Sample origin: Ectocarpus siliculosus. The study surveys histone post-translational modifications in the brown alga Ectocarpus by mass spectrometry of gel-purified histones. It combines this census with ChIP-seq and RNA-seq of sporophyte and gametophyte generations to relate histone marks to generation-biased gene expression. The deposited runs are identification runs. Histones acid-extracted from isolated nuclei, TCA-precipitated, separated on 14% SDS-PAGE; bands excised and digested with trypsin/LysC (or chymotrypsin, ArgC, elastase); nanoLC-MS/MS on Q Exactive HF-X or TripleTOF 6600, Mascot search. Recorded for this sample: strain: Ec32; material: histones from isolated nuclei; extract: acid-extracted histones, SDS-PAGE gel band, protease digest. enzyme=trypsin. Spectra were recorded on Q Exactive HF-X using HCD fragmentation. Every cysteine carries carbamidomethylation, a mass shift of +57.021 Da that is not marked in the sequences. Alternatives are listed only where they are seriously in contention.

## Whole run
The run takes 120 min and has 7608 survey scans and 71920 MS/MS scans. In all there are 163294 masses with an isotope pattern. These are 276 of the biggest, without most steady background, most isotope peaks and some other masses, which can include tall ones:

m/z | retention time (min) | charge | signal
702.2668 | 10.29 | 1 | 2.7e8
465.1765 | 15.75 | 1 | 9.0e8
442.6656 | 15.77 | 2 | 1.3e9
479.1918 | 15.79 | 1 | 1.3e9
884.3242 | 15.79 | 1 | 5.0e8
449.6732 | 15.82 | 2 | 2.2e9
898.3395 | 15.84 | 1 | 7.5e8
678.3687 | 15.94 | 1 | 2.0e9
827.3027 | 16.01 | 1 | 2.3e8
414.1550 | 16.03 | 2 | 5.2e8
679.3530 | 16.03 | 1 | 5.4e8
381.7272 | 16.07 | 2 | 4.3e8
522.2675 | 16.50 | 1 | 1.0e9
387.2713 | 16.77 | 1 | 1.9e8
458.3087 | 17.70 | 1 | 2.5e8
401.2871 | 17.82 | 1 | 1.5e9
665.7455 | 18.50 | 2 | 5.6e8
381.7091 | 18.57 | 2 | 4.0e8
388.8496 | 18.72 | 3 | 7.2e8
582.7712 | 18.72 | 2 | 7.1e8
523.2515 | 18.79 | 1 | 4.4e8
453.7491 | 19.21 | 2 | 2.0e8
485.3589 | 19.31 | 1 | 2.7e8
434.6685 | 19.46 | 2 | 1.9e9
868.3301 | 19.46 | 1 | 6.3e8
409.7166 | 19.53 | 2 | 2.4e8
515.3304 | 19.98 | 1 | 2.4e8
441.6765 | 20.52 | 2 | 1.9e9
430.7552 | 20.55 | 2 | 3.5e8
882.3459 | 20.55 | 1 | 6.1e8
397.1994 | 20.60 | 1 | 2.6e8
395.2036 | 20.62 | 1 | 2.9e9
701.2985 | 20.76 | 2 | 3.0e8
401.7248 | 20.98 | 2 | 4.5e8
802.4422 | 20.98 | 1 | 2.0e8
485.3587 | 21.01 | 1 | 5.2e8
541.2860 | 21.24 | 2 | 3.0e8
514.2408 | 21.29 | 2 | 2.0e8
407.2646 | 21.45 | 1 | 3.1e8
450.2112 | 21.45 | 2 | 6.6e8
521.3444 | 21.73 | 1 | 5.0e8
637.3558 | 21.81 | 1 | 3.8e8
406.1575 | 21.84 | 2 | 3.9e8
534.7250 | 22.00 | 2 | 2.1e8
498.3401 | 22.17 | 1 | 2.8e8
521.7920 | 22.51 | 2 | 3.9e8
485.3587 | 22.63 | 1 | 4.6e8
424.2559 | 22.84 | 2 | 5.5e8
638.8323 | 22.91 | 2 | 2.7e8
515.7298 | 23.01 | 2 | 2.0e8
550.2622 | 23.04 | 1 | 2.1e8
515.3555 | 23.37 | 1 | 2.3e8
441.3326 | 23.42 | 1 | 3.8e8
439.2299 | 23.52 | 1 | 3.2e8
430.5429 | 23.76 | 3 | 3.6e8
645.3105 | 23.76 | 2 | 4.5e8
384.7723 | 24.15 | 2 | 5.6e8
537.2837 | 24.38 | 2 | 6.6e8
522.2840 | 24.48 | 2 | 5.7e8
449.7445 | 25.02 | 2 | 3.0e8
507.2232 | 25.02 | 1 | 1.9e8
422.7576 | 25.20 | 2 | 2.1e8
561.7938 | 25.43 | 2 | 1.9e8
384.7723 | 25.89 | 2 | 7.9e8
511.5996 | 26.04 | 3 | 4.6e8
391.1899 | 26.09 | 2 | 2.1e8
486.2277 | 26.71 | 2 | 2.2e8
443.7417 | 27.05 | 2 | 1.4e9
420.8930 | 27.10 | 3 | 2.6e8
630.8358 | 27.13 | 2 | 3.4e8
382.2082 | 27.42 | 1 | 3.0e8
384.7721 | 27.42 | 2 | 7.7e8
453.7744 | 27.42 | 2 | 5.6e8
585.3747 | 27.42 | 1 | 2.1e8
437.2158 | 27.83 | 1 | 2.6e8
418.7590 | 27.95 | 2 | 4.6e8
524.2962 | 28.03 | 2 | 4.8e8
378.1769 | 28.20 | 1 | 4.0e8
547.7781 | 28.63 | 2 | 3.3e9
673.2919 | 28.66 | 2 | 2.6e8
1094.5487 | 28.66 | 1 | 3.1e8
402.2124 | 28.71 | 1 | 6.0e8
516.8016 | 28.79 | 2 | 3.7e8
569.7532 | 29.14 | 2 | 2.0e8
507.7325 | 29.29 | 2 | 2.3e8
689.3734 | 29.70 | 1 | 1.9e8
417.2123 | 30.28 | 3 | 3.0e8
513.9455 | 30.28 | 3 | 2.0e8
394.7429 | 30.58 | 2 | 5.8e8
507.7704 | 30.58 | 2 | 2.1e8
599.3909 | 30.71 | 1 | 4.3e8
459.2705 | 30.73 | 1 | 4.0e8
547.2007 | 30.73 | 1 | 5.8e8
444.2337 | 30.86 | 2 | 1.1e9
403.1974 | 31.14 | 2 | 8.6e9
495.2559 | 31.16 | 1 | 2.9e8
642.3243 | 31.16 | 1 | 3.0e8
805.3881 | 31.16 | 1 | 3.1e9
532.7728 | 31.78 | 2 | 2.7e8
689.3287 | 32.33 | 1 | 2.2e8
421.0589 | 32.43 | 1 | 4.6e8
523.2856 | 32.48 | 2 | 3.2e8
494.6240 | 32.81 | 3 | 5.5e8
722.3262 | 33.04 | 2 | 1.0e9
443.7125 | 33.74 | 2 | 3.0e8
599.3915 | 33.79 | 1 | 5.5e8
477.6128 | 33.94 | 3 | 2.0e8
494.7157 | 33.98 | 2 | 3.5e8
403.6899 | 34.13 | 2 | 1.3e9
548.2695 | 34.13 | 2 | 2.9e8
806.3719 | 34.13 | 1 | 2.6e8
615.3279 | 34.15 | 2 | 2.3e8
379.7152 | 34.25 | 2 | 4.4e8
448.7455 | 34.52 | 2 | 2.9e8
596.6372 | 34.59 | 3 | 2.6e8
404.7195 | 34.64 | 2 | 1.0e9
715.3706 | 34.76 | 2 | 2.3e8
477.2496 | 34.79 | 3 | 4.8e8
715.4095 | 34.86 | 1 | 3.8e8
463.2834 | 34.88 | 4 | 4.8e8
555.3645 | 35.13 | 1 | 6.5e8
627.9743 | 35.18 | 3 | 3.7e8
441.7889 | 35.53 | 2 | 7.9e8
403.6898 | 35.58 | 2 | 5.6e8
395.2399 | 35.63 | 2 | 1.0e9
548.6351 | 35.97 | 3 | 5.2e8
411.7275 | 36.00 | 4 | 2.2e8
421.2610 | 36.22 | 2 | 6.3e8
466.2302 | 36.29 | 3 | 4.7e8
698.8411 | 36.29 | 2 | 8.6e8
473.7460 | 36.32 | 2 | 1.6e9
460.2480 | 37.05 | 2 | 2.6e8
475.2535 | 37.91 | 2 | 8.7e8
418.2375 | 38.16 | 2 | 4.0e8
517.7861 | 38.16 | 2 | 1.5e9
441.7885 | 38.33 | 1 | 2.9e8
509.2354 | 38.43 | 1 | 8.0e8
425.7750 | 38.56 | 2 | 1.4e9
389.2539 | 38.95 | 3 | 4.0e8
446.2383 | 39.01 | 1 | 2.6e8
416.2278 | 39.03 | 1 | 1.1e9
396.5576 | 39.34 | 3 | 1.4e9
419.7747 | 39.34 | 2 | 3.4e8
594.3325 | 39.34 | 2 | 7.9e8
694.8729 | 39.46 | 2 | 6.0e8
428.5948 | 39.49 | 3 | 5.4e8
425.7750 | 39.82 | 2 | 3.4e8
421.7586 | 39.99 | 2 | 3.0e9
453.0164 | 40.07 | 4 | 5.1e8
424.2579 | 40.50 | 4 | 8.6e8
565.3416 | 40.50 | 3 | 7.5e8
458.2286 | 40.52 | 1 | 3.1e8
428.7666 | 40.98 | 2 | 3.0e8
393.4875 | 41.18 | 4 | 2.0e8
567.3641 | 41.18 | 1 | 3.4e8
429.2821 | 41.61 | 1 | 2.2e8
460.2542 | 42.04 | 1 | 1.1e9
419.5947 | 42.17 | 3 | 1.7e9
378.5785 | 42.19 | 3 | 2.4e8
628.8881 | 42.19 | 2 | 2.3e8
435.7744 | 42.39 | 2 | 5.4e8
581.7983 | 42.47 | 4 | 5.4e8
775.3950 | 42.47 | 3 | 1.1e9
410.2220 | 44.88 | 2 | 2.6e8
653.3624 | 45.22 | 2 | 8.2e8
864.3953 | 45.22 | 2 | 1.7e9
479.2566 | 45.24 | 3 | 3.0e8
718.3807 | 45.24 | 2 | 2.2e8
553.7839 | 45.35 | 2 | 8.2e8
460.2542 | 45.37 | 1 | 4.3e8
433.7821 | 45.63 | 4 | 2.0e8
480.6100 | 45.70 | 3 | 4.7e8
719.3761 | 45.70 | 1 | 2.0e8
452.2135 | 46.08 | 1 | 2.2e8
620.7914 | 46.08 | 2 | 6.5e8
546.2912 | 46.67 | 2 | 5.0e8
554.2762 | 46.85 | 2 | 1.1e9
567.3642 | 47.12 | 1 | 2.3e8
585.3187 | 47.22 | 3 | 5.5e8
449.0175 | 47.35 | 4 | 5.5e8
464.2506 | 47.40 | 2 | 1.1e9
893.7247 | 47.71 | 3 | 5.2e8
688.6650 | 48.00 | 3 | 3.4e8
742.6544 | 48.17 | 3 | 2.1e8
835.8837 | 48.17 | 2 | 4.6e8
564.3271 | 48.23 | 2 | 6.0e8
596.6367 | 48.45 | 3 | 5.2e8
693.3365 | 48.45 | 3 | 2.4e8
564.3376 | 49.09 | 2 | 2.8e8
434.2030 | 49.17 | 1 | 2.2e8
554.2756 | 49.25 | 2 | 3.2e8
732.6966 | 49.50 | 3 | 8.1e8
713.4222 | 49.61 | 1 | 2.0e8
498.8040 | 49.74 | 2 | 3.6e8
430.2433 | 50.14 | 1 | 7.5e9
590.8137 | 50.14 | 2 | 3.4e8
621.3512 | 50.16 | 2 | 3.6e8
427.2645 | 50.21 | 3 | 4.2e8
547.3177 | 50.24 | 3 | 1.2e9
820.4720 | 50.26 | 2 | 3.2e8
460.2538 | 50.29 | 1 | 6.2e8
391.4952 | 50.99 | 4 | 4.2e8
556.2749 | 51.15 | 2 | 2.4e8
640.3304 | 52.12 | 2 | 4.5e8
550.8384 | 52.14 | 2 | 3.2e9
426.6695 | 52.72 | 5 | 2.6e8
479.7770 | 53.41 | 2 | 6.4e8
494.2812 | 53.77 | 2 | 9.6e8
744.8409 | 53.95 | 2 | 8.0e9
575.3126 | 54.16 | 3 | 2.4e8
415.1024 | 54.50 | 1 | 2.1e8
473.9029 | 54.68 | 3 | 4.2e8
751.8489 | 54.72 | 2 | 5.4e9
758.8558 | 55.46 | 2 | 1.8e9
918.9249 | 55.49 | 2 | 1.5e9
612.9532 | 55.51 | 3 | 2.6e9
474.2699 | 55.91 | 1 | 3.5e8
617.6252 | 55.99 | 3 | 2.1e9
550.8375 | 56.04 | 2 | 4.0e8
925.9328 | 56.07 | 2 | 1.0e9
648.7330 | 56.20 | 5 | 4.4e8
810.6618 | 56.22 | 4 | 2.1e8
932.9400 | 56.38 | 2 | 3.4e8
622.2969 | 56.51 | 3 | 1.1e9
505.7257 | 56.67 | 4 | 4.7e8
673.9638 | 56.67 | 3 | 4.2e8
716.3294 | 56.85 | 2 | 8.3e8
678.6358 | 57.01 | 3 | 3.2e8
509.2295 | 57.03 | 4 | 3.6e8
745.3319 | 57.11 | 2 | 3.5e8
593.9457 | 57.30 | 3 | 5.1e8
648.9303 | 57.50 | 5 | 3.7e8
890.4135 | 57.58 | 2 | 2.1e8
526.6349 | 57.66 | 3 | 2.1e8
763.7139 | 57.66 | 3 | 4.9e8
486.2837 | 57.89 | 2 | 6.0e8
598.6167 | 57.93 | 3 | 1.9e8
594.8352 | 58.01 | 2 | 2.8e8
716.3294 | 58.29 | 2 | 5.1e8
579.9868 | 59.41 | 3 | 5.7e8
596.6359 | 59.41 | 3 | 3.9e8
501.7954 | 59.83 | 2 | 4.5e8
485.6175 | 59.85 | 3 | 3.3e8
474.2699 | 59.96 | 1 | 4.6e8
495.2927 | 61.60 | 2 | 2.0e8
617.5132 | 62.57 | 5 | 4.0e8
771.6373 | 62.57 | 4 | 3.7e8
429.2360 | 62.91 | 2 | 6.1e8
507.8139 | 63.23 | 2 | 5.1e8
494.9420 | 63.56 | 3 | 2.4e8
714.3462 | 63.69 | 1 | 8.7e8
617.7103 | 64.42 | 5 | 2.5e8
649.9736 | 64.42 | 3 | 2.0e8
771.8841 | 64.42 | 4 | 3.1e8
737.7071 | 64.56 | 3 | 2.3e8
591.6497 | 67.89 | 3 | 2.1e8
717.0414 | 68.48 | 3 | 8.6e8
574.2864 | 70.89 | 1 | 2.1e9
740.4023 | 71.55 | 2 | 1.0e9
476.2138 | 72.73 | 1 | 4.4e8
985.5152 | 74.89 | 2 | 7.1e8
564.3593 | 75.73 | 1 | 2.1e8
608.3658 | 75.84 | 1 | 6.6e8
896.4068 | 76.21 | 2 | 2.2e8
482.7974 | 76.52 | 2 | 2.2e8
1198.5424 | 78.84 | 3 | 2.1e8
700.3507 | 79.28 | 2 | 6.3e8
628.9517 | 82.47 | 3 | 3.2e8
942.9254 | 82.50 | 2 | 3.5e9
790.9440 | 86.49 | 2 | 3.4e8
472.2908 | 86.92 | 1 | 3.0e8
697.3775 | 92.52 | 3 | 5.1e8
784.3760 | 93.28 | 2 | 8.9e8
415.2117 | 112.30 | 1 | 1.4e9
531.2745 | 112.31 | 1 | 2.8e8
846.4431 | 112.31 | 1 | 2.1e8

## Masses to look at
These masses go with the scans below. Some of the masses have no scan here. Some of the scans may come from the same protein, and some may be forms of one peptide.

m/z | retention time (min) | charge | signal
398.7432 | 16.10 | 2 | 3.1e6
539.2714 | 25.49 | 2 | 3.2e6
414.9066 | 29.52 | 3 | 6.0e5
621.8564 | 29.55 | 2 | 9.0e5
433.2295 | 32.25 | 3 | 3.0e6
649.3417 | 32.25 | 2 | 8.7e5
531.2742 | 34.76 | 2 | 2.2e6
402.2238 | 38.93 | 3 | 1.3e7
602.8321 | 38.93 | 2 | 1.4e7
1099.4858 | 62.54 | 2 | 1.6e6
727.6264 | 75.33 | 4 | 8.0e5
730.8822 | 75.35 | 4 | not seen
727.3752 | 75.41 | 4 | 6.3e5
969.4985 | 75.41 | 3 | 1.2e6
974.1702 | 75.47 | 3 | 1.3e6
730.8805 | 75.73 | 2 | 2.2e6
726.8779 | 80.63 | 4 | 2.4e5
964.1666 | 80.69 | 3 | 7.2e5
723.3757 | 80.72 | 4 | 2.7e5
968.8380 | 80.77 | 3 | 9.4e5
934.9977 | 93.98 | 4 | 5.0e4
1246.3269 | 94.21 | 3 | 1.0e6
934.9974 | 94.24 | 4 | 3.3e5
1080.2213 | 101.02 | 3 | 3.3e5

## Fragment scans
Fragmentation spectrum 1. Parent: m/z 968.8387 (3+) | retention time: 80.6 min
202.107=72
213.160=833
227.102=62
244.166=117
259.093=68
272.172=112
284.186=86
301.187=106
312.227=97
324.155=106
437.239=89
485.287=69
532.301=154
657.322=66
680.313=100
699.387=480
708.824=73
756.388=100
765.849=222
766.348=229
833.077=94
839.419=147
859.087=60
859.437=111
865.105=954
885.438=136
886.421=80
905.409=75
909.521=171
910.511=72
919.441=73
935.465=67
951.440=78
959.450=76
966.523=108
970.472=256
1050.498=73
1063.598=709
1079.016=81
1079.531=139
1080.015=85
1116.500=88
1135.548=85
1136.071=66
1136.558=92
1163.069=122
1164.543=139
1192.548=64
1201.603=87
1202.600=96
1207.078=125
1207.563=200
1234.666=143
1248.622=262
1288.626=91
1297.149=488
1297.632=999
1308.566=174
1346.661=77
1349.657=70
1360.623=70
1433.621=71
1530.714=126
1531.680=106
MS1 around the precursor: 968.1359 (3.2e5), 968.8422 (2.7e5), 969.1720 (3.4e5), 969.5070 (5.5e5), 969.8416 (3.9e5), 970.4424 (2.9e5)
Candidate peptides:
1. IVVPPELGYVEGCK[Methyl]DGNPGPIPMGLGPK	90%
From: peptidylprolyl isomerase (Esi_0125_0019, D7FIZ9)
Explained peaks: 213.160 -> b2; 244.166 -> y2; 301.187 -> y3; 312.227 -> b3; 324.155 -> PPE internal; 437.239 -> PPEL internal; 532.301 -> y11++; 657.322 -> PPELGY internal; 699.387 -> y7; 909.521 -> y9; 919.441 -> y18++; 1050.498 -> y20++; 1063.598 -> y11; 1079.016 -> y21++; 1135.548 -> y22++; 1234.666 -> y13; 1248.622 -> y24++; 1288.626 -> y25-NH3++; 1297.149 -> y25++; 1346.661 -> y26++

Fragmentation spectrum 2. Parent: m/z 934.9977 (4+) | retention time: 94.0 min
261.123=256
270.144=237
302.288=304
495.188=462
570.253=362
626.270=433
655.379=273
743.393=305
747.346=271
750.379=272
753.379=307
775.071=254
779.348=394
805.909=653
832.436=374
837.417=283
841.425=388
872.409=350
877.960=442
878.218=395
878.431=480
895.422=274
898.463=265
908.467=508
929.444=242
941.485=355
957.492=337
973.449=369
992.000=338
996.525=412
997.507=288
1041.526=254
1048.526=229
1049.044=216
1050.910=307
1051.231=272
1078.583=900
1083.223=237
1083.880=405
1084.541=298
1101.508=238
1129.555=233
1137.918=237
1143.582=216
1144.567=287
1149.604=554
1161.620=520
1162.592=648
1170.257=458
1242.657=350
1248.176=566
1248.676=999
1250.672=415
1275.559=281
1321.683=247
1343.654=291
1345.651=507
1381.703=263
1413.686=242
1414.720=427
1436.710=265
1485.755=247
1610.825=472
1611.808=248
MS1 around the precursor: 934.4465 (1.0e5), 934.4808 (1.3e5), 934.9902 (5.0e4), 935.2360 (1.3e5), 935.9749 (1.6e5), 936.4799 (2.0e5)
Candidate peptides:
1. SGGEGSIPPFTVLPSGVQITDIVAGDGPVADTGKGVTLK	60%
From: peptidylprolyl isomerase (Esi_0125_0019, D7FIZ9), if the peptide is right
Explained peaks: 570.253 -> b7-H2O; 743.393 -> y16++; 832.436 -> y26+++; 898.463 -> y19-NH3++; 929.444 -> b10; 1129.555 -> b12; 1242.657 -> b13; 1248.176 -> y26++; 1248.676 -> y26++ M+1; 1321.683 -> b14-H2O; 1610.825 -> b34++

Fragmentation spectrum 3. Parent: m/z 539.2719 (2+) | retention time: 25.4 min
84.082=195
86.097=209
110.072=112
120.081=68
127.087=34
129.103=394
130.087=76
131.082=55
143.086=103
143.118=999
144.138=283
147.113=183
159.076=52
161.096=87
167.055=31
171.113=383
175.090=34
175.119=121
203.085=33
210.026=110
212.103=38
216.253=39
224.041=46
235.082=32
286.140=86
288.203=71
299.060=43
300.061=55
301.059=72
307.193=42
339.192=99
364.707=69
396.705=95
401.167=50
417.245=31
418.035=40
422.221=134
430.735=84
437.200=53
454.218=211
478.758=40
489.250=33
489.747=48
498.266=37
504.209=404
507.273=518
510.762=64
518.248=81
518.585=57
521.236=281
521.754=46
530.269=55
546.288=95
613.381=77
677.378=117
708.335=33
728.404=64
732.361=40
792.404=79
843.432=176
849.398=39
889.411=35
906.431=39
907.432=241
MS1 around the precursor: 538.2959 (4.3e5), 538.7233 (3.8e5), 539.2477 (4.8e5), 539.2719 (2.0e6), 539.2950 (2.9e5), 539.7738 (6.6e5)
Candidate peptides:
1. GLDDGIRGM[Oxidation]K	99%
From: peptidylprolyl isomerase (Esi_0125_0019, D7FIZ9)
Explained peaks: 84.082 -> immonium K-NH3; 86.097 -> immonium L/I; 129.103 -> y1-H2O; 130.087 -> y1-NH3; 143.118 -> a2; 147.113 -> y1; 171.113 -> b2; 286.140 -> b3; 307.193 -> y6-CH4SO++; 339.192 -> y6++; 364.707 -> y7-CH4SO++; 396.705 -> y7++; 401.167 -> b4; 422.221 -> y8-CH4SO++; 454.218 -> y8++; 507.273 -> y4; 510.762 -> y9++; 530.269 -> prec-H2O++; 613.381 -> y6-CH4SO; 677.378 -> y6; 728.404 -> y7-CH4SO; 792.404 -> y7; 843.432 -> y8-CH4SO; 907.432 -> y8

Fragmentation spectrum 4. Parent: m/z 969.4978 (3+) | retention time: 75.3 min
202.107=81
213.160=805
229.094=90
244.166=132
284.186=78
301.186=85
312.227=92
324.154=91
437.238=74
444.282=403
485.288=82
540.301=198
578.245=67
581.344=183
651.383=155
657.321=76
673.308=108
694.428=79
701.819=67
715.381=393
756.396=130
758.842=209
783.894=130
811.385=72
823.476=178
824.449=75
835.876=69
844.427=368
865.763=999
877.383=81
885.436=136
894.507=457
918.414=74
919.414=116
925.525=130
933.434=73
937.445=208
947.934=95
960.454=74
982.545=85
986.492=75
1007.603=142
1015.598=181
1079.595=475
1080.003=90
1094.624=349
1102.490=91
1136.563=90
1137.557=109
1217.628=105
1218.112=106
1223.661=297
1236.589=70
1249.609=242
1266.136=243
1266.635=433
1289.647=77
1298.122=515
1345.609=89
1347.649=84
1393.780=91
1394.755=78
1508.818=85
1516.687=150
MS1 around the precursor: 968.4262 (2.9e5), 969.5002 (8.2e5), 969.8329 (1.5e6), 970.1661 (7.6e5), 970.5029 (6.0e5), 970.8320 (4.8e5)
Against scan 1, this peptide measures about 1.98 Da heavier. Recurring here: scan 1's b2, b3, y2 and y3. Moved by the same mass, divided by the ion's charge: scan 1's y21++ to 1080.003, y24++ to 1249.609, y25++ to 1298.122, y26++ to 1347.649.
Candidate peptides:
1. IVVPPELGYVEGCKDGNPGPIPM[Oxidation]GLGPK	90%
From: peptidylprolyl isomerase (Esi_0125_0019, D7FIZ9)
Explained peaks: 213.160 -> b2; 244.166 -> y2; 301.186 -> y3; 312.227 -> b3; 324.154 -> PPE internal; 437.238 -> PPEL internal; 540.301 -> y11++; 651.383 -> y7-CH4SO; 657.321 -> PPELGY internal; 715.381 -> y7; 865.763 -> y25+++; 925.525 -> y9; 982.545 -> y10; 1015.598 -> y11-CH4SO; 1079.595 -> y11; 1080.003 -> y21++; 1136.563 -> y22++; 1249.609 -> y24++; 1266.136 -> y25-CH4SO++; 1266.635 -> y25-CH4SO++ M+1; 1298.122 -> y25++; 1347.649 -> y26++

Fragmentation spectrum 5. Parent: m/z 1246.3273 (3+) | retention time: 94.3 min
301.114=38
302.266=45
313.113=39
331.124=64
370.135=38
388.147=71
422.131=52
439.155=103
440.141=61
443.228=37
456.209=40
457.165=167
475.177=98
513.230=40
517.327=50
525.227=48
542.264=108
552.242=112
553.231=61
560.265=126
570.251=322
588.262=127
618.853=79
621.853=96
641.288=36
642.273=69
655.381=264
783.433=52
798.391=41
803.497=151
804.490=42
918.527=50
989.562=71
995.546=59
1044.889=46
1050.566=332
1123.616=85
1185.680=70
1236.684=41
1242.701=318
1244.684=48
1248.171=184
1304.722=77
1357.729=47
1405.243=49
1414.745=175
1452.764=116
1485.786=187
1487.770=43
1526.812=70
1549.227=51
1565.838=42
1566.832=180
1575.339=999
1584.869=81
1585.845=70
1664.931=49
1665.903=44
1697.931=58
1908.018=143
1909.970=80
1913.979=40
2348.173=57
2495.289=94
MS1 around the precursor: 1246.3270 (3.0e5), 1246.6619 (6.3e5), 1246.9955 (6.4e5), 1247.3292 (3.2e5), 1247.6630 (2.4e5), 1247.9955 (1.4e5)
Candidate peptides:
1. SGGEGSIPPFTVLPSGVQITDIVAGDGPVADTGKGVTLK	90%
From: peptidylprolyl isomerase (Esi_0125_0019, D7FIZ9)
Explained peaks: 301.114 -> GGEG internal; 313.113 -> b4-H2O; 331.124 -> b4; 370.135 -> b5-H2O; 388.147 -> b5; 443.228 -> PPFT internal; 457.165 -> b6-H2O; 475.177 -> b6; 517.327 -> y5; 560.265 -> a7; 570.251 -> b7-H2O; 588.262 -> b7; 621.853 -> y13++; 655.381 -> PPFTVL internal; 803.497 -> y8; 918.527 -> y9; 989.562 -> y10; 1185.680 -> y12; 1242.701 -> y13; 1248.171 -> y26++; 1304.722 -> y27++; 1357.729 -> y14; 1414.745 -> y15; 1485.786 -> y16; 1526.812 -> y31++; 1566.832 -> y17-H2O; 1575.339 -> y32++; 1584.869 -> y17; 1697.931 -> y18; 2495.289 -> b26

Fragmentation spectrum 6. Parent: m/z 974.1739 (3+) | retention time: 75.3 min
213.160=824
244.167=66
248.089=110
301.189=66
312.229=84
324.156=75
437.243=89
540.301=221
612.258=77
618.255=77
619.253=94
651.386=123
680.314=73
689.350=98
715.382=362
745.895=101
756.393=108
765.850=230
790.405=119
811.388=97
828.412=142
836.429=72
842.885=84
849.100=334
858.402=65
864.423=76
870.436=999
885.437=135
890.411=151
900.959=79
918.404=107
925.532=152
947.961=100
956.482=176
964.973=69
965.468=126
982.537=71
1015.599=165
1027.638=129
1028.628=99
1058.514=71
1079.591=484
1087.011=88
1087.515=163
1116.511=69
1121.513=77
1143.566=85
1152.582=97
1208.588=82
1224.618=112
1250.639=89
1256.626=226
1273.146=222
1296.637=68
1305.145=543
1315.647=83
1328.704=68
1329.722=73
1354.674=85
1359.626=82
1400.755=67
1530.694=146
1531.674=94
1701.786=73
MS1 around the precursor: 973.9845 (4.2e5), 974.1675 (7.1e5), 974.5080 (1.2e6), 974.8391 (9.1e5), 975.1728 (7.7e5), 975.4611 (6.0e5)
Relative to scan 4, this peptide measures about 14.03 Da heavier. Shared peaks include that scan's b3, y2, y3, y7, y9, y10, y11 and y11++. Moved by the same mass, divided by the ion's charge: that scan's y21++ to 1087.011, y22++ to 1143.566, y24++ to 1256.626, y25++ to 1305.145, y25+++ to 870.436.
Candidate peptides:
1. IVVPPELGYVEGCK[Methyl]DGNPGPIPM[Oxidation]GLGPK	99%
From: peptidylprolyl isomerase (Esi_0125_0019, D7FIZ9)
Explained peaks: 213.160 -> b2; 244.167 -> y2; 301.189 -> y3; 312.229 -> b3; 324.156 -> PPE internal; 437.243 -> PPEL internal; 540.301 -> y11++; 651.386 -> y7-CH4SO; 715.382 -> y7; 745.895 -> y15-NH3++; 864.423 -> b16++; 870.436 -> y25+++; 925.532 -> y9; 982.537 -> y10; 1015.599 -> y11-CH4SO; 1058.514 -> y20++; 1079.591 -> y11; 1087.011 -> y21++; 1087.515 -> y21++ M+1; 1143.566 -> y22++; 1224.618 -> y24-CH4SO++; 1250.639 -> y13; 1256.626 -> y24++; 1273.146 -> y25-CH4SO++; 1296.637 -> y25-NH3++; 1305.145 -> y25++; 1354.674 -> y26++

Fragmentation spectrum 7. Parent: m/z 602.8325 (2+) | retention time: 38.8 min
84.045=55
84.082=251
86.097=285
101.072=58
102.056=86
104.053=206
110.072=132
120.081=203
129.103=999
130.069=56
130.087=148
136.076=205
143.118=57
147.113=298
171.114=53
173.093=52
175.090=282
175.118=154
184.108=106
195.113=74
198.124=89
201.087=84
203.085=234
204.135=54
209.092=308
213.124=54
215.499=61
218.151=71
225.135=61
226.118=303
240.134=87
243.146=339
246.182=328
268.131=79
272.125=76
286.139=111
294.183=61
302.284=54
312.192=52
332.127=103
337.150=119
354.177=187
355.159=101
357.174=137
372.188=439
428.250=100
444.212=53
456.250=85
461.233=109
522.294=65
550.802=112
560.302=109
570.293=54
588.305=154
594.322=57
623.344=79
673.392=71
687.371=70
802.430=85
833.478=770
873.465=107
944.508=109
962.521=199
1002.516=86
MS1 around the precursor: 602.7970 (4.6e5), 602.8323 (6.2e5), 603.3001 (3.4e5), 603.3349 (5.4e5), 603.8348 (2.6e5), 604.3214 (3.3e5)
Candidate peptides:
1. NKEPLTFEVK	99%
From: peptidylprolyl isomerase (Esi_0125_0019, D7FIZ9)
Explained peaks: 84.045 -> immonium E-H2O; 84.082 -> immonium K-NH3; 86.097 -> immonium L/I; 102.056 -> immonium E; 120.081 -> immonium F; 129.103 -> y1-H2O; 130.087 -> y1-NH3; 147.113 -> y1; 225.135 -> b2-H2O; 226.118 -> b2-NH3; 243.146 -> b2; 246.182 -> y2; 294.183 -> PLT-H2O internal; 312.192 -> PLT internal; 354.177 -> b3-H2O; 355.159 -> b3-NH3; 372.188 -> b3; 522.294 -> y4; 588.305 -> PLTFE internal; 594.322 -> prec-NH3++; 623.344 -> y5; 687.371 -> PLTFEV internal; 833.478 -> y7; 944.508 -> y8-H2O; 962.521 -> y8

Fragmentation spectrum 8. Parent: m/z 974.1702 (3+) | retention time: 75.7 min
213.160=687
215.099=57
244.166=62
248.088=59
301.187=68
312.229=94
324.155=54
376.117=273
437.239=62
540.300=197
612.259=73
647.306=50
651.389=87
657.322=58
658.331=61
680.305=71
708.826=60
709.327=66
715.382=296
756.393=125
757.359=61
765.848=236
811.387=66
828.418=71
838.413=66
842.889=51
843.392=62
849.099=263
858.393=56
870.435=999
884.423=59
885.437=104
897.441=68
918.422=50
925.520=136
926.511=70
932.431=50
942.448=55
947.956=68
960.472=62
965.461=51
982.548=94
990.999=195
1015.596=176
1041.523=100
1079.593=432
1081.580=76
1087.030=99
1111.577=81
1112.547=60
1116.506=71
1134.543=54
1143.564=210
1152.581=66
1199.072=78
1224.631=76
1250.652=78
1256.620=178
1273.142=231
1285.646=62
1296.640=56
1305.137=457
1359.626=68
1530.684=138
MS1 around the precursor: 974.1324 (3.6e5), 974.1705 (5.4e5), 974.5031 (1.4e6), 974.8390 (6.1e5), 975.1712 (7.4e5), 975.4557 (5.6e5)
Same precursor as scan 6 and at about the same time. Recurring here: that scan's y11, y11++, y13, y21++, y22++, y24++, y25++ and y25+++.
Candidate peptides:
1. IVVPPELGYVEGCK[Methyl]DGNPGPIPM[Oxidation]GLGPK	90%
From: peptidylprolyl isomerase (Esi_0125_0019, D7FIZ9)
Explained peaks: 213.160 -> b2; 244.166 -> y2; 301.187 -> y3; 312.229 -> b3; 324.155 -> PPE internal; 437.239 -> PPEL internal; 540.300 -> y11++; 657.322 -> PPELGY internal; 715.382 -> y7; 870.435 -> y25+++; 925.520 -> y9; 982.548 -> y10; 1015.596 -> y11-CH4SO; 1079.593 -> y11; 1087.030 -> y21++; 1143.564 -> y22++; 1250.652 -> y13; 1256.620 -> y24++; 1273.142 -> y25-CH4SO++; 1296.640 -> y25-NH3++; 1305.137 -> y25++

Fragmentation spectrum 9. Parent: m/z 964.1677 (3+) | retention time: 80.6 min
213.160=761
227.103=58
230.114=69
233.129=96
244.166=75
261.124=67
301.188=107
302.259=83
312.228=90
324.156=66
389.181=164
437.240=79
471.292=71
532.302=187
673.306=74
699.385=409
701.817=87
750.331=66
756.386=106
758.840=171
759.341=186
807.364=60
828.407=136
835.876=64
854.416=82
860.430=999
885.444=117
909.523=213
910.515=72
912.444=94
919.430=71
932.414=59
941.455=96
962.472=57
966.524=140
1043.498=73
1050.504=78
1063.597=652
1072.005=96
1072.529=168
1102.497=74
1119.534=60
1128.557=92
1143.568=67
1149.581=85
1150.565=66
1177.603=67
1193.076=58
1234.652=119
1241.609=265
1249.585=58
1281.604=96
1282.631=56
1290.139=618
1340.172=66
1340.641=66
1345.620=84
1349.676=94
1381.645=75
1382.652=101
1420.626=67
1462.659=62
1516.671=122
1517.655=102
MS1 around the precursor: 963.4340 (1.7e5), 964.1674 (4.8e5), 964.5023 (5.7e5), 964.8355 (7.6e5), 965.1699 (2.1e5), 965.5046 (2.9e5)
Relative to scan 1, this peptide measures about 14.01 Da lighter. The peaks in common include that scan's b3, y2, y3, y7, y9, y11, y11++ and y13. Shifted by that mass, divided by the ion's charge: that scan's y18++ to 912.444, y20++ to 1043.498, y21++ to 1072.005, y22++ to 1128.557, y24++ to 1241.609.
Candidate peptides:
1. IVVPPELGYVEGCKDGNPGPIPMGLGPK	99%
From: peptidylprolyl isomerase (Esi_0125_0019, D7FIZ9)
Explained peaks: 213.160 -> b2; 227.103 -> PE internal; 244.166 -> y2; 301.188 -> y3; 312.228 -> b3; 324.156 -> PPE internal; 437.240 -> PPEL internal; 471.292 -> y5; 532.302 -> y11++; 699.385 -> y7; 860.430 -> y25+++; 909.523 -> y9; 912.444 -> y18++; 1043.498 -> y20++; 1063.597 -> y11; 1072.005 -> y21++; 1119.534 -> y22-H2O++; 1128.557 -> y22++; 1193.076 -> y23++; 1234.652 -> y13; 1241.609 -> y24++; 1281.604 -> y25-NH3++; 1290.139 -> y25++; 1349.676 -> y14

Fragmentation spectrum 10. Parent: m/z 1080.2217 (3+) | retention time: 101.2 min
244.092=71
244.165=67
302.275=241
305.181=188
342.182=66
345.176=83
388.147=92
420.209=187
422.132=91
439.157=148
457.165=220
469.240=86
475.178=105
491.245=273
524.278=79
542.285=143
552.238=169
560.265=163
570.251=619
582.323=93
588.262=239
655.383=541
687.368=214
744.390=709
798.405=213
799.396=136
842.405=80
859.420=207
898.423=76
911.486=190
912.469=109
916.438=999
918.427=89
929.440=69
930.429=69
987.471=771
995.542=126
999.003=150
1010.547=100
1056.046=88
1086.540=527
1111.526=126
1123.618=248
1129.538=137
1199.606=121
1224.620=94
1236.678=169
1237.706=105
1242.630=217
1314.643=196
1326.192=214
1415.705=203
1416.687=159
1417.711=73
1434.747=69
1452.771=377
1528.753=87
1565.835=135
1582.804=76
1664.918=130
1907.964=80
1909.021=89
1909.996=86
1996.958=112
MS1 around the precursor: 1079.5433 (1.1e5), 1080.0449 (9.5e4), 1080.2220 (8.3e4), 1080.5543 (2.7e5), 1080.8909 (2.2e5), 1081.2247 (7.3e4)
Compared with scan 5, this peptide measures about 498.32 Da lighter. Recurring here: that scan's b5, b6 and b7. Moved by the same mass: that scan's y8 to 305.181 (y3 here), y9 to 420.209 (y4 here), y10 to 491.245 (y5 here), y12 to 687.368 (y7 here), y13 to 744.390 (y8 here).
Candidate peptides:
1. SGGEGSIPPFTVLPSGVQITDIVAGDGPVADTGK	99%
From: peptidylprolyl isomerase (Esi_0125_0019, D7FIZ9)
Explained peaks: 244.092 -> GGE internal; 305.181 -> y3; 342.182 -> PPF internal; 388.147 -> b5; 420.209 -> y4; 457.165 -> b6-H2O; 469.240 -> PSGVQ internal; 475.178 -> b6; 491.245 -> y5; 560.265 -> a7; 570.251 -> b7-H2O; 582.323 -> PSGVQI internal; 588.262 -> b7; 655.383 -> PPFTVL internal; 687.368 -> y7; 744.390 -> y8; 859.420 -> y9; 898.423 -> y10-H2O; 916.438 -> y10; 929.440 -> b10; 987.471 -> y11; 999.003 -> y21++; 1086.540 -> y12; 1111.526 -> b12-H2O; 1129.538 -> b12; 1199.606 -> y13; 1224.620 -> b13-H2O; 1242.630 -> b13; 1314.643 -> y14; 1326.192 -> y27++; 1415.705 -> y15; 1582.804 -> b17; 1907.964 -> b20-NH3

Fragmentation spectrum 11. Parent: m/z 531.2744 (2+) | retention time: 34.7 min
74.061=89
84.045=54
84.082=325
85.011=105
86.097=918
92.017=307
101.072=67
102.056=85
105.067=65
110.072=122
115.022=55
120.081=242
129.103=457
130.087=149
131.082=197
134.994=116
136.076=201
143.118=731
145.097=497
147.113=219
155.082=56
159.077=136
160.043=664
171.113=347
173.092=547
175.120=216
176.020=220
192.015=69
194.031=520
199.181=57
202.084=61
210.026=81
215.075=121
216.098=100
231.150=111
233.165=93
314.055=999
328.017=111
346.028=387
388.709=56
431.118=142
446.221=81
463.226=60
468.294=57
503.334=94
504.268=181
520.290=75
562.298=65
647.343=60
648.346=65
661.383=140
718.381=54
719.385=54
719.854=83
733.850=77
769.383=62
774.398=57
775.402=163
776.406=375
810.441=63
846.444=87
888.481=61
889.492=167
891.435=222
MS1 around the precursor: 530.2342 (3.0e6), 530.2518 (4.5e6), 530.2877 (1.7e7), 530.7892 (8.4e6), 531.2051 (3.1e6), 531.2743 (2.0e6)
Against scan 3, this peptide measures about 15.99 Da lighter. The peaks in common include that scan's b2 and y1. Moved by the same mass, divided by the ion's charge: scan 3's y6 to 661.383, y7 to 776.406, y7++ to 388.709, y8 to 891.435, y8++ to 446.221.
Candidate peptides:
1. GLDDGIRGMK	90%
From: peptidylprolyl isomerase (Esi_0125_0019, D7FIZ9)
Explained peaks: 84.082 -> immonium K-NH3; 86.097 -> immonium L/I; 129.103 -> y1-H2O; 130.087 -> y1-NH3; 143.118 -> a2; 147.113 -> y1; 171.113 -> b2; 388.709 -> y7++; 446.221 -> y8++; 661.383 -> y6; 776.406 -> y7; 891.435 -> y8

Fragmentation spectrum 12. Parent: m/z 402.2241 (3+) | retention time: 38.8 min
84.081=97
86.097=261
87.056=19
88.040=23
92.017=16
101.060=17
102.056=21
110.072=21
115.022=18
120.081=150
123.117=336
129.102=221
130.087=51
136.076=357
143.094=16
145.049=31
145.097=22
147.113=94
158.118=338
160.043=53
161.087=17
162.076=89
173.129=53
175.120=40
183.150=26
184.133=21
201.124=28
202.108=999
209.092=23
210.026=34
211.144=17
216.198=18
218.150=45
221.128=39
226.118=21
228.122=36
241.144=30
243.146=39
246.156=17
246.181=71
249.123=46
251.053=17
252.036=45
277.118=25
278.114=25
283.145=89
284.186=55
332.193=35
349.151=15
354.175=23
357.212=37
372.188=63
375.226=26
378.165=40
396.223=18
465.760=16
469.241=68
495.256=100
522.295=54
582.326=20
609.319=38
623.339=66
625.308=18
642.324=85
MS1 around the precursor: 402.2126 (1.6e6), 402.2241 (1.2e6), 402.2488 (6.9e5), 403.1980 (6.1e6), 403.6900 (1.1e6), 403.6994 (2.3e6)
Same neutral mass as scan 7, in a different charge state and at about the same time. Shared peaks include that scan's b2, b3, y1, y2, y4 and y5.
Candidate peptides:
1. NKEPLTFEVK	99%
From: peptidylprolyl isomerase (Esi_0125_0019, D7FIZ9)
Explained peaks: 84.081 -> immonium K-NH3; 86.097 -> immonium L/I; 87.056 -> a1; 102.056 -> immonium E; 120.081 -> immonium F; 129.102 -> y1-H2O; 130.087 -> y1-NH3; 147.113 -> y1; 226.118 -> b2-NH3; 243.146 -> b2; 246.181 -> y2; 354.175 -> b3-H2O; 357.212 -> y3-H2O; 372.188 -> b3; 375.226 -> y3; 378.165 -> TFE internal; 396.223 -> prec-H2O+++; 469.241 -> b4; 522.295 -> y4; 582.326 -> b5; 623.339 -> y5

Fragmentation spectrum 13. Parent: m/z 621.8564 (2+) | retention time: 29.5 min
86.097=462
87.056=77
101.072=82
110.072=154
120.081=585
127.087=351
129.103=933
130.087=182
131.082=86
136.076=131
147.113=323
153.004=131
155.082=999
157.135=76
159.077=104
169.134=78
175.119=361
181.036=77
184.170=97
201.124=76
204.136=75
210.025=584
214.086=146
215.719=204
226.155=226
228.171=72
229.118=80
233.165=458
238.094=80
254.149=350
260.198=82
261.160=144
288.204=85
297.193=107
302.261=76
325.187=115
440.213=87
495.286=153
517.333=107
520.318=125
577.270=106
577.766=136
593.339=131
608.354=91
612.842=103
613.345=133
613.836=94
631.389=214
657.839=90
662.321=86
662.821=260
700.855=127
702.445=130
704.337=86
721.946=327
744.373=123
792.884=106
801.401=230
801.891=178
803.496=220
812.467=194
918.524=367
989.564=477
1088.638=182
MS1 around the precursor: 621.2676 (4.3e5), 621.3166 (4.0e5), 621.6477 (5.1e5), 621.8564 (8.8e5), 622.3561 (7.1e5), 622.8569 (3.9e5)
Against scan 5, the neutral mass is about 2494.26 Da lighter. The peaks in common include that scan's y5, y8, y9 and y10.
Candidate peptides:
1. GPVADTGKGVTLK	99%
From: peptidylprolyl isomerase (Esi_0125_0019, D7FIZ9)
Explained peaks: 86.097 -> immonium L/I; 127.087 -> a2; 129.103 -> y1-H2O; 130.087 -> y1-NH3; 131.082 -> TG-CO internal; 147.113 -> y1; 155.082 -> b2; 159.077 -> TG internal; 201.124 -> VT internal; 226.155 -> a3; 254.149 -> b3; 260.198 -> y2; 297.193 -> a4; 325.187 -> b4; 440.213 -> b5; 495.286 -> y10++; 517.333 -> y5; 593.339 -> y12++; 612.842 -> prec-H2O++; 613.345 -> prec-NH3++; 702.445 -> y7; 803.496 -> y8; 918.524 -> y9; 989.564 -> y10; 1088.638 -> y11

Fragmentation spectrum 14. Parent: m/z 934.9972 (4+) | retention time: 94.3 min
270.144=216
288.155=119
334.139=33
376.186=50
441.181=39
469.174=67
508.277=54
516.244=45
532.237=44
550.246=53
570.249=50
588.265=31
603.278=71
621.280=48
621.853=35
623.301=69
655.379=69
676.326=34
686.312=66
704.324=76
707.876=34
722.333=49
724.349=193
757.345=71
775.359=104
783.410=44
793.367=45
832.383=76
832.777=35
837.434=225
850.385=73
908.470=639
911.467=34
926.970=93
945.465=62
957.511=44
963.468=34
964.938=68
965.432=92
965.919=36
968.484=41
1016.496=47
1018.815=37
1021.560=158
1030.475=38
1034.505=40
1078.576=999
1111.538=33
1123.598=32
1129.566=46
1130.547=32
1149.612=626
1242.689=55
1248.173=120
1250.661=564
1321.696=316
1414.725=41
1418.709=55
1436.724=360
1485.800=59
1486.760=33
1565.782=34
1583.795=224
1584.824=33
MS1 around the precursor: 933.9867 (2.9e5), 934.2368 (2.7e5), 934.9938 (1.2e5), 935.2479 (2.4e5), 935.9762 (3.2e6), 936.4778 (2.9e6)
The same neutral mass as scan 5, in a different charge state and at about the same time. Recurring here: scan 5's b7, y13, y13++, y15, y16 and y26++.
Candidate peptides:
1. SGGEGSIPPFTVLPSGVQITDIVAGDGPVADTGKGVTLK	60%
From: peptidylprolyl isomerase (Esi_0125_0019, D7FIZ9), if the peptide is right
Explained peaks: 570.249 -> b7-H2O; 588.265 -> b7; 621.853 -> y13++; 707.876 -> y15++; 957.511 -> y20++; 1030.475 -> b11; 1111.538 -> b12-H2O; 1129.566 -> b12; 1242.689 -> y13; 1248.173 -> y26++; 1321.696 -> b14-H2O; 1414.725 -> y15; 1485.800 -> y16
Likely also present: SSIFDATAGIALTDDFVK [z=2] - 288.155 -> b3; 508.277 -> y4; 550.246 -> b5; 623.301 -> y5; 722.333 -> b7; 724.349 -> y6; 793.367 -> b8; 837.434 -> y7; 908.470 -> y8; 1078.576 -> y10; 1149.612 -> y11; 1250.661 -> y12; 1436.724 -> y14; 1583.795 -> y15

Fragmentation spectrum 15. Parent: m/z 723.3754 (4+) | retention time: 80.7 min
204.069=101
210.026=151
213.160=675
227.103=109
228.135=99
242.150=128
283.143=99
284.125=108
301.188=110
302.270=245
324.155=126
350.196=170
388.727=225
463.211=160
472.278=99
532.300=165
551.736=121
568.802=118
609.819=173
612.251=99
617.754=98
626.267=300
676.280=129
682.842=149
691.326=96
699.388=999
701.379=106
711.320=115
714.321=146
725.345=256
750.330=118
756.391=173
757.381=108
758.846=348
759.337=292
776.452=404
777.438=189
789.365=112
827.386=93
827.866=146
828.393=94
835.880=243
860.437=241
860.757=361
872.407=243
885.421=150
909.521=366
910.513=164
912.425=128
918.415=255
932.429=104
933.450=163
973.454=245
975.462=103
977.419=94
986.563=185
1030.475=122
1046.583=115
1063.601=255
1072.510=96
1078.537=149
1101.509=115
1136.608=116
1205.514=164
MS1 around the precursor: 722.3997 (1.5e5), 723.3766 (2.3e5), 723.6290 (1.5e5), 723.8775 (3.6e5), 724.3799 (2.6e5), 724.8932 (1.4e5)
The same neutral mass as scan 9, at another charge and at about the same time. The peaks in common include scan 9's b2, y3, y7, y9, y11, y11++ and y25+++.
Candidate peptides:
1. IVVPPELGYVEGCKDGNPGPIPMGLGPK	90%
From: peptidylprolyl isomerase (Esi_0125_0019, D7FIZ9)
Explained peaks: 213.160 -> b2; 228.135 -> GLG internal; 301.188 -> y3; 324.155 -> PPE internal; 350.196 -> y7++; 532.300 -> y11++; 699.388 -> y7; 860.437 -> y25+++; 909.521 -> y9; 1046.583 -> y11-NH3; 1063.601 -> y11

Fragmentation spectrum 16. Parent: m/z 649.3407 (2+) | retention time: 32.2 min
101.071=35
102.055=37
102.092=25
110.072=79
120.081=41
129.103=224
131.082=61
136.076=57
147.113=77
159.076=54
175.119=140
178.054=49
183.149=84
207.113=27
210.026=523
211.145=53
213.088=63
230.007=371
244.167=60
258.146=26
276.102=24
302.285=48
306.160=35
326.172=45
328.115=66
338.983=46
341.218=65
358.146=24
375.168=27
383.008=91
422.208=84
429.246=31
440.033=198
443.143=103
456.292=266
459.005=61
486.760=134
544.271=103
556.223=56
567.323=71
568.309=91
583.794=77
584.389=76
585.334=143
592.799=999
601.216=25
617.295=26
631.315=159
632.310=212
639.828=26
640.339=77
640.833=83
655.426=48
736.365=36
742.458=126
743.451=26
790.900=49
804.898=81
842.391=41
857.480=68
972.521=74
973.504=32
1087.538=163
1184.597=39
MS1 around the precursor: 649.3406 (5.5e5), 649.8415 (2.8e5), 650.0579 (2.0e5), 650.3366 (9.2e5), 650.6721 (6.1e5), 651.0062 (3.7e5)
Candidate peptides:
1. LPDDDSAKPALR	99%
From: peptidylprolyl isomerase (Esi_0125_0019, D7FIZ9)
Explained peaks: 131.082 -> SA-CO internal; 159.076 -> SA internal; 175.119 -> y1; 183.149 -> a2; 211.145 -> b2; 213.088 -> PD internal; 326.172 -> b3; 328.115 -> PDD internal; 429.246 -> y8++; 443.143 -> PDDD internal; 456.292 -> y4; 486.760 -> y9++; 544.271 -> y10++; 556.223 -> b5; 583.794 -> y11-H2O++; 584.389 -> y5; 592.799 -> y11++; 640.339 -> prec-H2O++; 640.833 -> prec-NH3++; 655.426 -> y6; 742.458 -> y7; 842.391 -> b8; 857.480 -> y8; 972.521 -> y9; 1087.538 -> y10; 1184.597 -> y11

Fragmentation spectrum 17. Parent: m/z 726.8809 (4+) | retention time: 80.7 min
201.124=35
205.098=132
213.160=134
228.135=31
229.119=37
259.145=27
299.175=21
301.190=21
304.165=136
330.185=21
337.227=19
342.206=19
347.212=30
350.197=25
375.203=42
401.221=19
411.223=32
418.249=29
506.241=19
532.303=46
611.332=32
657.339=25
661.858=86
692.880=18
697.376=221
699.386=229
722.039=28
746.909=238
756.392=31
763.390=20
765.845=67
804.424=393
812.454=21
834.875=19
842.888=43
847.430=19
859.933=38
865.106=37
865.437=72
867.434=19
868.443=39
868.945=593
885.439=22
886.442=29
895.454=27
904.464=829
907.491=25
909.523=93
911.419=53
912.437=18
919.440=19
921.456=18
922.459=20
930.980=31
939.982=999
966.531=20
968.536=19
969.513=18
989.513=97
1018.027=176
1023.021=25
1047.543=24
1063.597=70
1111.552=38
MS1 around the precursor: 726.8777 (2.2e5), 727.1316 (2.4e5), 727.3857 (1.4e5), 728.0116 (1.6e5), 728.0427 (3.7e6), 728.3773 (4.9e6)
The same neutral mass as scan 1, in a different charge state and at about the same time. Recurring here: that scan's b2, y3, y7, y9, y11, y11++ and y18++.
Candidate peptides:
1. IVVPPELGYVEGCK[Methyl]DGNPGPIPMGLGPK	90%
From: peptidylprolyl isomerase (Esi_0125_0019, D7FIZ9)
Explained peaks: 213.160 -> b2; 301.190 -> y3; 350.197 -> y7++; 532.303 -> y11++; 699.386 -> y7; 812.454 -> y8; 865.106 -> y25+++; 865.437 -> y25+++ M+1; 909.523 -> y9; 912.437 -> b17-H2O++; 919.440 -> y18++; 921.456 -> b17++; 966.531 -> y10; 968.536 -> b9; 1063.597 -> y11

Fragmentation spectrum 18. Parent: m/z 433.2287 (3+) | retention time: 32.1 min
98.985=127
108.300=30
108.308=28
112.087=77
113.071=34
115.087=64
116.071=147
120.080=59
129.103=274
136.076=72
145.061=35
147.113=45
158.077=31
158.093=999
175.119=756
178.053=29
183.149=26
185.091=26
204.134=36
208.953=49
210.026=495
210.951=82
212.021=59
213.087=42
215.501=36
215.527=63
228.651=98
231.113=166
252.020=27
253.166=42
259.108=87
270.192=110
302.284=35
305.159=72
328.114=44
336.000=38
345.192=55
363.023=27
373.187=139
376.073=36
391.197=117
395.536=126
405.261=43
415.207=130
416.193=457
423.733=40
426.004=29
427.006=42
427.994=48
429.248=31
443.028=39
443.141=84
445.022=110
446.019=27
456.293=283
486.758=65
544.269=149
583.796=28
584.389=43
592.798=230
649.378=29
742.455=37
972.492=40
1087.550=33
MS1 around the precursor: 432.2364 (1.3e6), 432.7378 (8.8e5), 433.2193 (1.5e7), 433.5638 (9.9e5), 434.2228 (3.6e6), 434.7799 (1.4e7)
The same neutral mass as scan 16, in a different charge state and at about the same time. The peaks in common include that scan's y4, y5, y7, y8++, y9++, y10, y10++ and y11++.
Candidate peptides:
1. LPDDDSAKPALR	99%
From: peptidylprolyl isomerase (Esi_0125_0019, D7FIZ9)
Explained peaks: 112.087 -> immonium R-NH3; 158.093 -> y1-NH3; 175.119 -> y1; 183.149 -> a2; 185.091 -> PD-CO internal; 213.087 -> PD internal; 228.651 -> y4++; 270.192 -> y2-H2O; 328.114 -> PDD internal; 395.536 -> y11+++; 429.248 -> y8++; 443.141 -> PDDD internal; 456.293 -> y4; 486.758 -> y9++; 544.269 -> y10++; 583.796 -> y11-H2O++; 584.389 -> y5; 592.798 -> y11++; 742.455 -> y7; 972.492 -> y9; 1087.550 -> y10

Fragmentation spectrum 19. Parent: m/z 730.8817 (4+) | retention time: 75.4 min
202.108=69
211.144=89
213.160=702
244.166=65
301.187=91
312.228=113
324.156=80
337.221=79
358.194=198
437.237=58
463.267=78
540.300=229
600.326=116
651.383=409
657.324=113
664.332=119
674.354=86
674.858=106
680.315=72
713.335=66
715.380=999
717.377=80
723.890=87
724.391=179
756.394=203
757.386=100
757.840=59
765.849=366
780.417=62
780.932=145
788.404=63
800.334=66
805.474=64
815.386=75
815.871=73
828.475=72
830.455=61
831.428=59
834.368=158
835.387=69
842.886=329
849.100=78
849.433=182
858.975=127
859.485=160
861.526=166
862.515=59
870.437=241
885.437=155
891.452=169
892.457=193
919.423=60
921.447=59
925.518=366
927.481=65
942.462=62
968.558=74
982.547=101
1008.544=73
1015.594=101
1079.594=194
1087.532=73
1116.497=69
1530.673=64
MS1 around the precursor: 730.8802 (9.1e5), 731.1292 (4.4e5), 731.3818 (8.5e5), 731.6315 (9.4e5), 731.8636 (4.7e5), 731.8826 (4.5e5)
Same neutral mass as scan 6, in a different charge state and at about the same time. Recurring here: that scan's y2, y3, y7, y9, y10, y11, y11++ and y25+++.
Candidate peptides:
1. IVVPPELGYVEGCK[Methyl]DGNPGPIPM[Oxidation]GLGPK	90%
From: peptidylprolyl isomerase (Esi_0125_0019, D7FIZ9)
Explained peaks: 213.160 -> b2; 244.166 -> y2; 301.187 -> y3; 312.228 -> b3; 324.156 -> PPE internal; 358.194 -> y7++; 437.237 -> PPEL internal; 463.267 -> y9++; 540.300 -> y11++; 651.383 -> y7-CH4SO; 657.324 -> PPELGY internal; 715.380 -> y7; 805.474 -> b8; 828.475 -> y8; 861.526 -> y9-CH4SO; 870.437 -> y25+++; 925.518 -> y9; 968.558 -> b9; 982.547 -> y10; 1015.594 -> y11-CH4SO; 1079.594 -> y11

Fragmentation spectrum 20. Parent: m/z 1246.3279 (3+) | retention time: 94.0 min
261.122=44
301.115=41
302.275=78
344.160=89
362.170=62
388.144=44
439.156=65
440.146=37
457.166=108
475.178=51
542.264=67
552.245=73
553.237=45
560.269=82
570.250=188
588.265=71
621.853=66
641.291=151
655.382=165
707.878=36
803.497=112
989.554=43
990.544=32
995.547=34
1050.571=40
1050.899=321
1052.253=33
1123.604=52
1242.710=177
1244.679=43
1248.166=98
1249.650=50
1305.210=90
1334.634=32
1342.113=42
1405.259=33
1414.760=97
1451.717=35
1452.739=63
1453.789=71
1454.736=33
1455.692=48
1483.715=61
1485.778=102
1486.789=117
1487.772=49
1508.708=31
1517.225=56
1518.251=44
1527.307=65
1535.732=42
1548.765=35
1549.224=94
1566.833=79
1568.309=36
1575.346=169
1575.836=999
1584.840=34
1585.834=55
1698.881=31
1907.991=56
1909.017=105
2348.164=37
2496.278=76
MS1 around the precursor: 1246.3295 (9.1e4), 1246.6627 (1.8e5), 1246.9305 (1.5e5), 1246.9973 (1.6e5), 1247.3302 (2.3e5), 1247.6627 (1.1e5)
The same precursor as scan 5 and at about the same time. The peaks in common include that scan's y10, y13, y13++, y15, y16, y17, y26++ and y32++.
Candidate peptides:
1. SGGEGSIPPFTVLPSGVQITDIVAGDGPVADTGKGVTLK	90%
From: peptidylprolyl isomerase (Esi_0125_0019, D7FIZ9)
Explained peaks: 301.115 -> GGEG internal; 388.144 -> b5; 457.166 -> b6-H2O; 475.178 -> b6; 560.269 -> a7; 570.250 -> b7-H2O; 588.265 -> b7; 621.853 -> y13++; 655.382 -> PPFTVL internal; 707.878 -> y15++; 803.497 -> y8; 989.554 -> y10; 1242.710 -> y13; 1248.166 -> y26++; 1414.760 -> y15; 1483.715 -> b16; 1485.778 -> y16; 1486.789 -> y16 M+1; 1566.833 -> y17-H2O; 1575.346 -> y32++; 1584.840 -> y17; 1585.834 -> y17 M+1; 1907.991 -> b20-NH3

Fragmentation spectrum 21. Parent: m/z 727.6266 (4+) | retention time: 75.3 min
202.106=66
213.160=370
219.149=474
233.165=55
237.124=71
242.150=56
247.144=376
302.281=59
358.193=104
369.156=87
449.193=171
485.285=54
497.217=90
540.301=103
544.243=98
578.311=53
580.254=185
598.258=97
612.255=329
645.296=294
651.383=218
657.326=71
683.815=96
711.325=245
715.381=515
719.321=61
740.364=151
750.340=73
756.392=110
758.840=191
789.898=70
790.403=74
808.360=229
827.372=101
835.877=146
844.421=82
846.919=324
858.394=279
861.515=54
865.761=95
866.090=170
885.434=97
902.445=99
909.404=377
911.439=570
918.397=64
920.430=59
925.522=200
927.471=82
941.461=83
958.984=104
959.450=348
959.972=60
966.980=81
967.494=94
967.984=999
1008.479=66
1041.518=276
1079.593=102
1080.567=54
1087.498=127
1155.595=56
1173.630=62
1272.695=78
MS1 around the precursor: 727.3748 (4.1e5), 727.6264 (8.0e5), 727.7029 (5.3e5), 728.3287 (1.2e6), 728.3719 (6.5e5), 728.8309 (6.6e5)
Candidate peptides:
1. IVVPPELGYVEGCKDGNPGPIPM[Oxidation]GLGPK isolated at M+1	60%
From: peptidylprolyl isomerase (Esi_0125_0019, D7FIZ9), if the peptide is right
Explained peaks: 213.160 -> b2; 358.193 -> y7++; 540.301 -> y11++; 651.383 -> y7-CH4SO; 657.326 -> PPELGY internal; 715.381 -> y7; 846.919 -> y17-H2O++; 861.515 -> y9-CH4SO; 865.761 -> y25+++; 866.090 -> y25+++ M+1; 911.439 -> y18-H2O++; 920.430 -> y18++; 925.522 -> y9; 1079.593 -> y11

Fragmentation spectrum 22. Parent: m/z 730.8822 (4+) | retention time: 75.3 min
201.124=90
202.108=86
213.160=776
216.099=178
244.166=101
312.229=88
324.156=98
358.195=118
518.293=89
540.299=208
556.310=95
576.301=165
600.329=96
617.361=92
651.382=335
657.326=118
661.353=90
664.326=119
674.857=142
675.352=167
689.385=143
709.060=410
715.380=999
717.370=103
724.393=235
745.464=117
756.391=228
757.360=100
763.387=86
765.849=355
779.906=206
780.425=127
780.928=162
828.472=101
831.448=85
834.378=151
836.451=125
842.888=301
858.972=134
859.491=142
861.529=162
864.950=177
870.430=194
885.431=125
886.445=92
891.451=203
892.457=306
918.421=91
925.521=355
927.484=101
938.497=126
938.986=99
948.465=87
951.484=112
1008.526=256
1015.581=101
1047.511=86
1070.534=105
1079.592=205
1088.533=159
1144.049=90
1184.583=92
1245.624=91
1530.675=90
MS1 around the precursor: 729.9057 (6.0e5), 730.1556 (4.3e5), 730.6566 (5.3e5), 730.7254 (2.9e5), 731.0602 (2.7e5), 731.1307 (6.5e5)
Same neutral mass as scan 6, at another charge and at about the same time. Shared peaks include that scan's b2, b3, y2, y7, y9, y11, y11++ and y25+++.
Candidate peptides:
1. IVVPPELGYVEGCK[Methyl]DGNPGPIPM[Oxidation]GLGPK	90%
From: peptidylprolyl isomerase (Esi_0125_0019, D7FIZ9)
Explained peaks: 213.160 -> b2; 244.166 -> y2; 312.229 -> b3; 324.156 -> PPE internal; 358.195 -> y7++; 540.299 -> y11++; 617.361 -> b6-H2O; 651.382 -> y7-CH4SO; 657.326 -> PPELGY internal; 715.380 -> y7; 828.472 -> y8; 870.430 -> y25+++; 925.521 -> y9; 1079.592 -> y11

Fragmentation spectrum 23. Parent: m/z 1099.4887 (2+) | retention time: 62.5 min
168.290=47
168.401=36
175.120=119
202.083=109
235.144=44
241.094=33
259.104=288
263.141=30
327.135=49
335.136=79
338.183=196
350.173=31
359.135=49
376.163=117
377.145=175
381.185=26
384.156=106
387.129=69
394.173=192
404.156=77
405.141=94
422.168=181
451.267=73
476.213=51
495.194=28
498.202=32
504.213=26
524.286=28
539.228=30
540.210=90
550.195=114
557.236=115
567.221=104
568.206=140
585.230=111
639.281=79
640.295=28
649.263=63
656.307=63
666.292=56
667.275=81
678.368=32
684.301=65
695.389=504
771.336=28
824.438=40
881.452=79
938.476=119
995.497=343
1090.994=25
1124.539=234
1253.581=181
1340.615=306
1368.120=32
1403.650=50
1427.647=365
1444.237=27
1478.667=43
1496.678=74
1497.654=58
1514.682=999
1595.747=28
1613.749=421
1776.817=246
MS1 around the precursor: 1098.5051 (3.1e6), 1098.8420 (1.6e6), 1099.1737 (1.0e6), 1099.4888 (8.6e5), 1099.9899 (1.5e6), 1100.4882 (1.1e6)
Candidate peptides:
1. SNGYYVSSSEEGGGEPFIYR	99%
From: peptidylprolyl isomerase (Esi_0125_0019, D7FIZ9)
Explained peaks: 175.120 -> y1; 202.083 -> b2; 235.144 -> YV-CO internal; 241.094 -> b3-H2O; 259.104 -> b3; 263.141 -> YV internal; 327.135 -> YY internal; 335.136 -> NGY internal; 338.183 -> y2; 350.173 -> YVS internal; 384.156 -> GYY internal; 394.173 -> a4; 404.156 -> b4-H2O; 405.141 -> b4-NH3; 422.168 -> b4; 451.267 -> y3; 498.202 -> NGYY internal; 557.236 -> a5; 567.221 -> b5-H2O; 568.206 -> b5-NH3; 585.230 -> b5; 656.307 -> a6; 666.292 -> b6-H2O; 667.275 -> b6-NH3; 678.368 -> y5-NH3; 684.301 -> b6; 695.389 -> y5; 771.336 -> b7; 824.438 -> y6; 881.452 -> y7; 938.476 -> y8; 995.497 -> y9; 1124.539 -> y10; 1253.581 -> y11; 1340.615 -> y12; 1427.647 -> y13; 1496.678 -> y14-H2O; 1497.654 -> y14-NH3; 1514.682 -> y14; 1595.747 -> y15-H2O; 1613.749 -> y15; 1776.817 -> y16

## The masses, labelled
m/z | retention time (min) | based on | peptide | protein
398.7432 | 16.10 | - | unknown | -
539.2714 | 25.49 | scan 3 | GLDDGIRGM[Oxidation]K | peptidylprolyl isomerase (D7FIZ9)
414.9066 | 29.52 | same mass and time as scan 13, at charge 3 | GPVADTGKGVTLK | peptidylprolyl isomerase (D7FIZ9)
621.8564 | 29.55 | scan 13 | GPVADTGKGVTLK | peptidylprolyl isomerase (D7FIZ9)
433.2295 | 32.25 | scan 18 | LPDDDSAKPALR | peptidylprolyl isomerase (D7FIZ9)
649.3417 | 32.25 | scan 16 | LPDDDSAKPALR | peptidylprolyl isomerase (D7FIZ9)
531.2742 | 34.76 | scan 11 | GLDDGIRGMK | peptidylprolyl isomerase (D7FIZ9)
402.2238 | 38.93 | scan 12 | NKEPLTFEVK | peptidylprolyl isomerase (D7FIZ9)
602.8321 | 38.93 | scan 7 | NKEPLTFEVK | peptidylprolyl isomerase (D7FIZ9)
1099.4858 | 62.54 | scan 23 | SNGYYVSSSEEGGGEPFIYR | peptidylprolyl isomerase (D7FIZ9)
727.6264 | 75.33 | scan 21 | IVVPPELGYVEGCKDGNPGPIPM[Oxidation]GLGPK isolated at M+1 (uncertain) | peptidylprolyl isomerase (D7FIZ9), if the peptide is right
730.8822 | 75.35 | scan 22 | IVVPPELGYVEGCK[Methyl]DGNPGPIPM[Oxidation]GLGPK | peptidylprolyl isomerase (D7FIZ9)
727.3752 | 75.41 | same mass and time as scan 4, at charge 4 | IVVPPELGYVEGCKDGNPGPIPM[Oxidation]GLGPK | peptidylprolyl isomerase (D7FIZ9)
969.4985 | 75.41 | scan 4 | IVVPPELGYVEGCKDGNPGPIPM[Oxidation]GLGPK | peptidylprolyl isomerase (D7FIZ9)
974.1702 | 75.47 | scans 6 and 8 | IVVPPELGYVEGCK[Methyl]DGNPGPIPM[Oxidation]GLGPK | peptidylprolyl isomerase (D7FIZ9)
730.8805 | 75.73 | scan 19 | IVVPPELGYVEGCK[Methyl]DGNPGPIPM[Oxidation]GLGPK | peptidylprolyl isomerase (D7FIZ9)
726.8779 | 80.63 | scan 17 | IVVPPELGYVEGCK[Methyl]DGNPGPIPMGLGPK | peptidylprolyl isomerase (D7FIZ9)
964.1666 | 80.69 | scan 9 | IVVPPELGYVEGCKDGNPGPIPMGLGPK | peptidylprolyl isomerase (D7FIZ9)
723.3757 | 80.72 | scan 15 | IVVPPELGYVEGCKDGNPGPIPMGLGPK | peptidylprolyl isomerase (D7FIZ9)
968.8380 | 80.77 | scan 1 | IVVPPELGYVEGCK[Methyl]DGNPGPIPMGLGPK | peptidylprolyl isomerase (D7FIZ9)
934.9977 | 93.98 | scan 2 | SGGEGSIPPFTVLPSGVQITDIVAGDGPVADTGKGVTLK (uncertain) | peptidylprolyl isomerase (D7FIZ9), if the peptide is right
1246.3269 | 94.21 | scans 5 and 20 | SGGEGSIPPFTVLPSGVQITDIVAGDGPVADTGKGVTLK | peptidylprolyl isomerase (D7FIZ9)
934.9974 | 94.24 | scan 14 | SGGEGSIPPFTVLPSGVQITDIVAGDGPVADTGKGVTLK (uncertain) | peptidylprolyl isomerase (D7FIZ9), if the peptide is right
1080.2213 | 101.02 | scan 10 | SGGEGSIPPFTVLPSGVQITDIVAGDGPVADTGK | peptidylprolyl isomerase (D7FIZ9)

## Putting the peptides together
- Scans 1, 3, 4, 5, 6, 7, 8, 9, 10, 11, 12, 13, 15, 16, 17, 18, 19, 20, 22 and 23: 8 peptides of peptidylprolyl isomerase (Esi_0125_0019, D7FIZ9). These scans cover residues 85-135, 141-160, 170-179, 186-213 and 220-229 of its 234 residues. Scans 2, 14 and 21 may belong here too.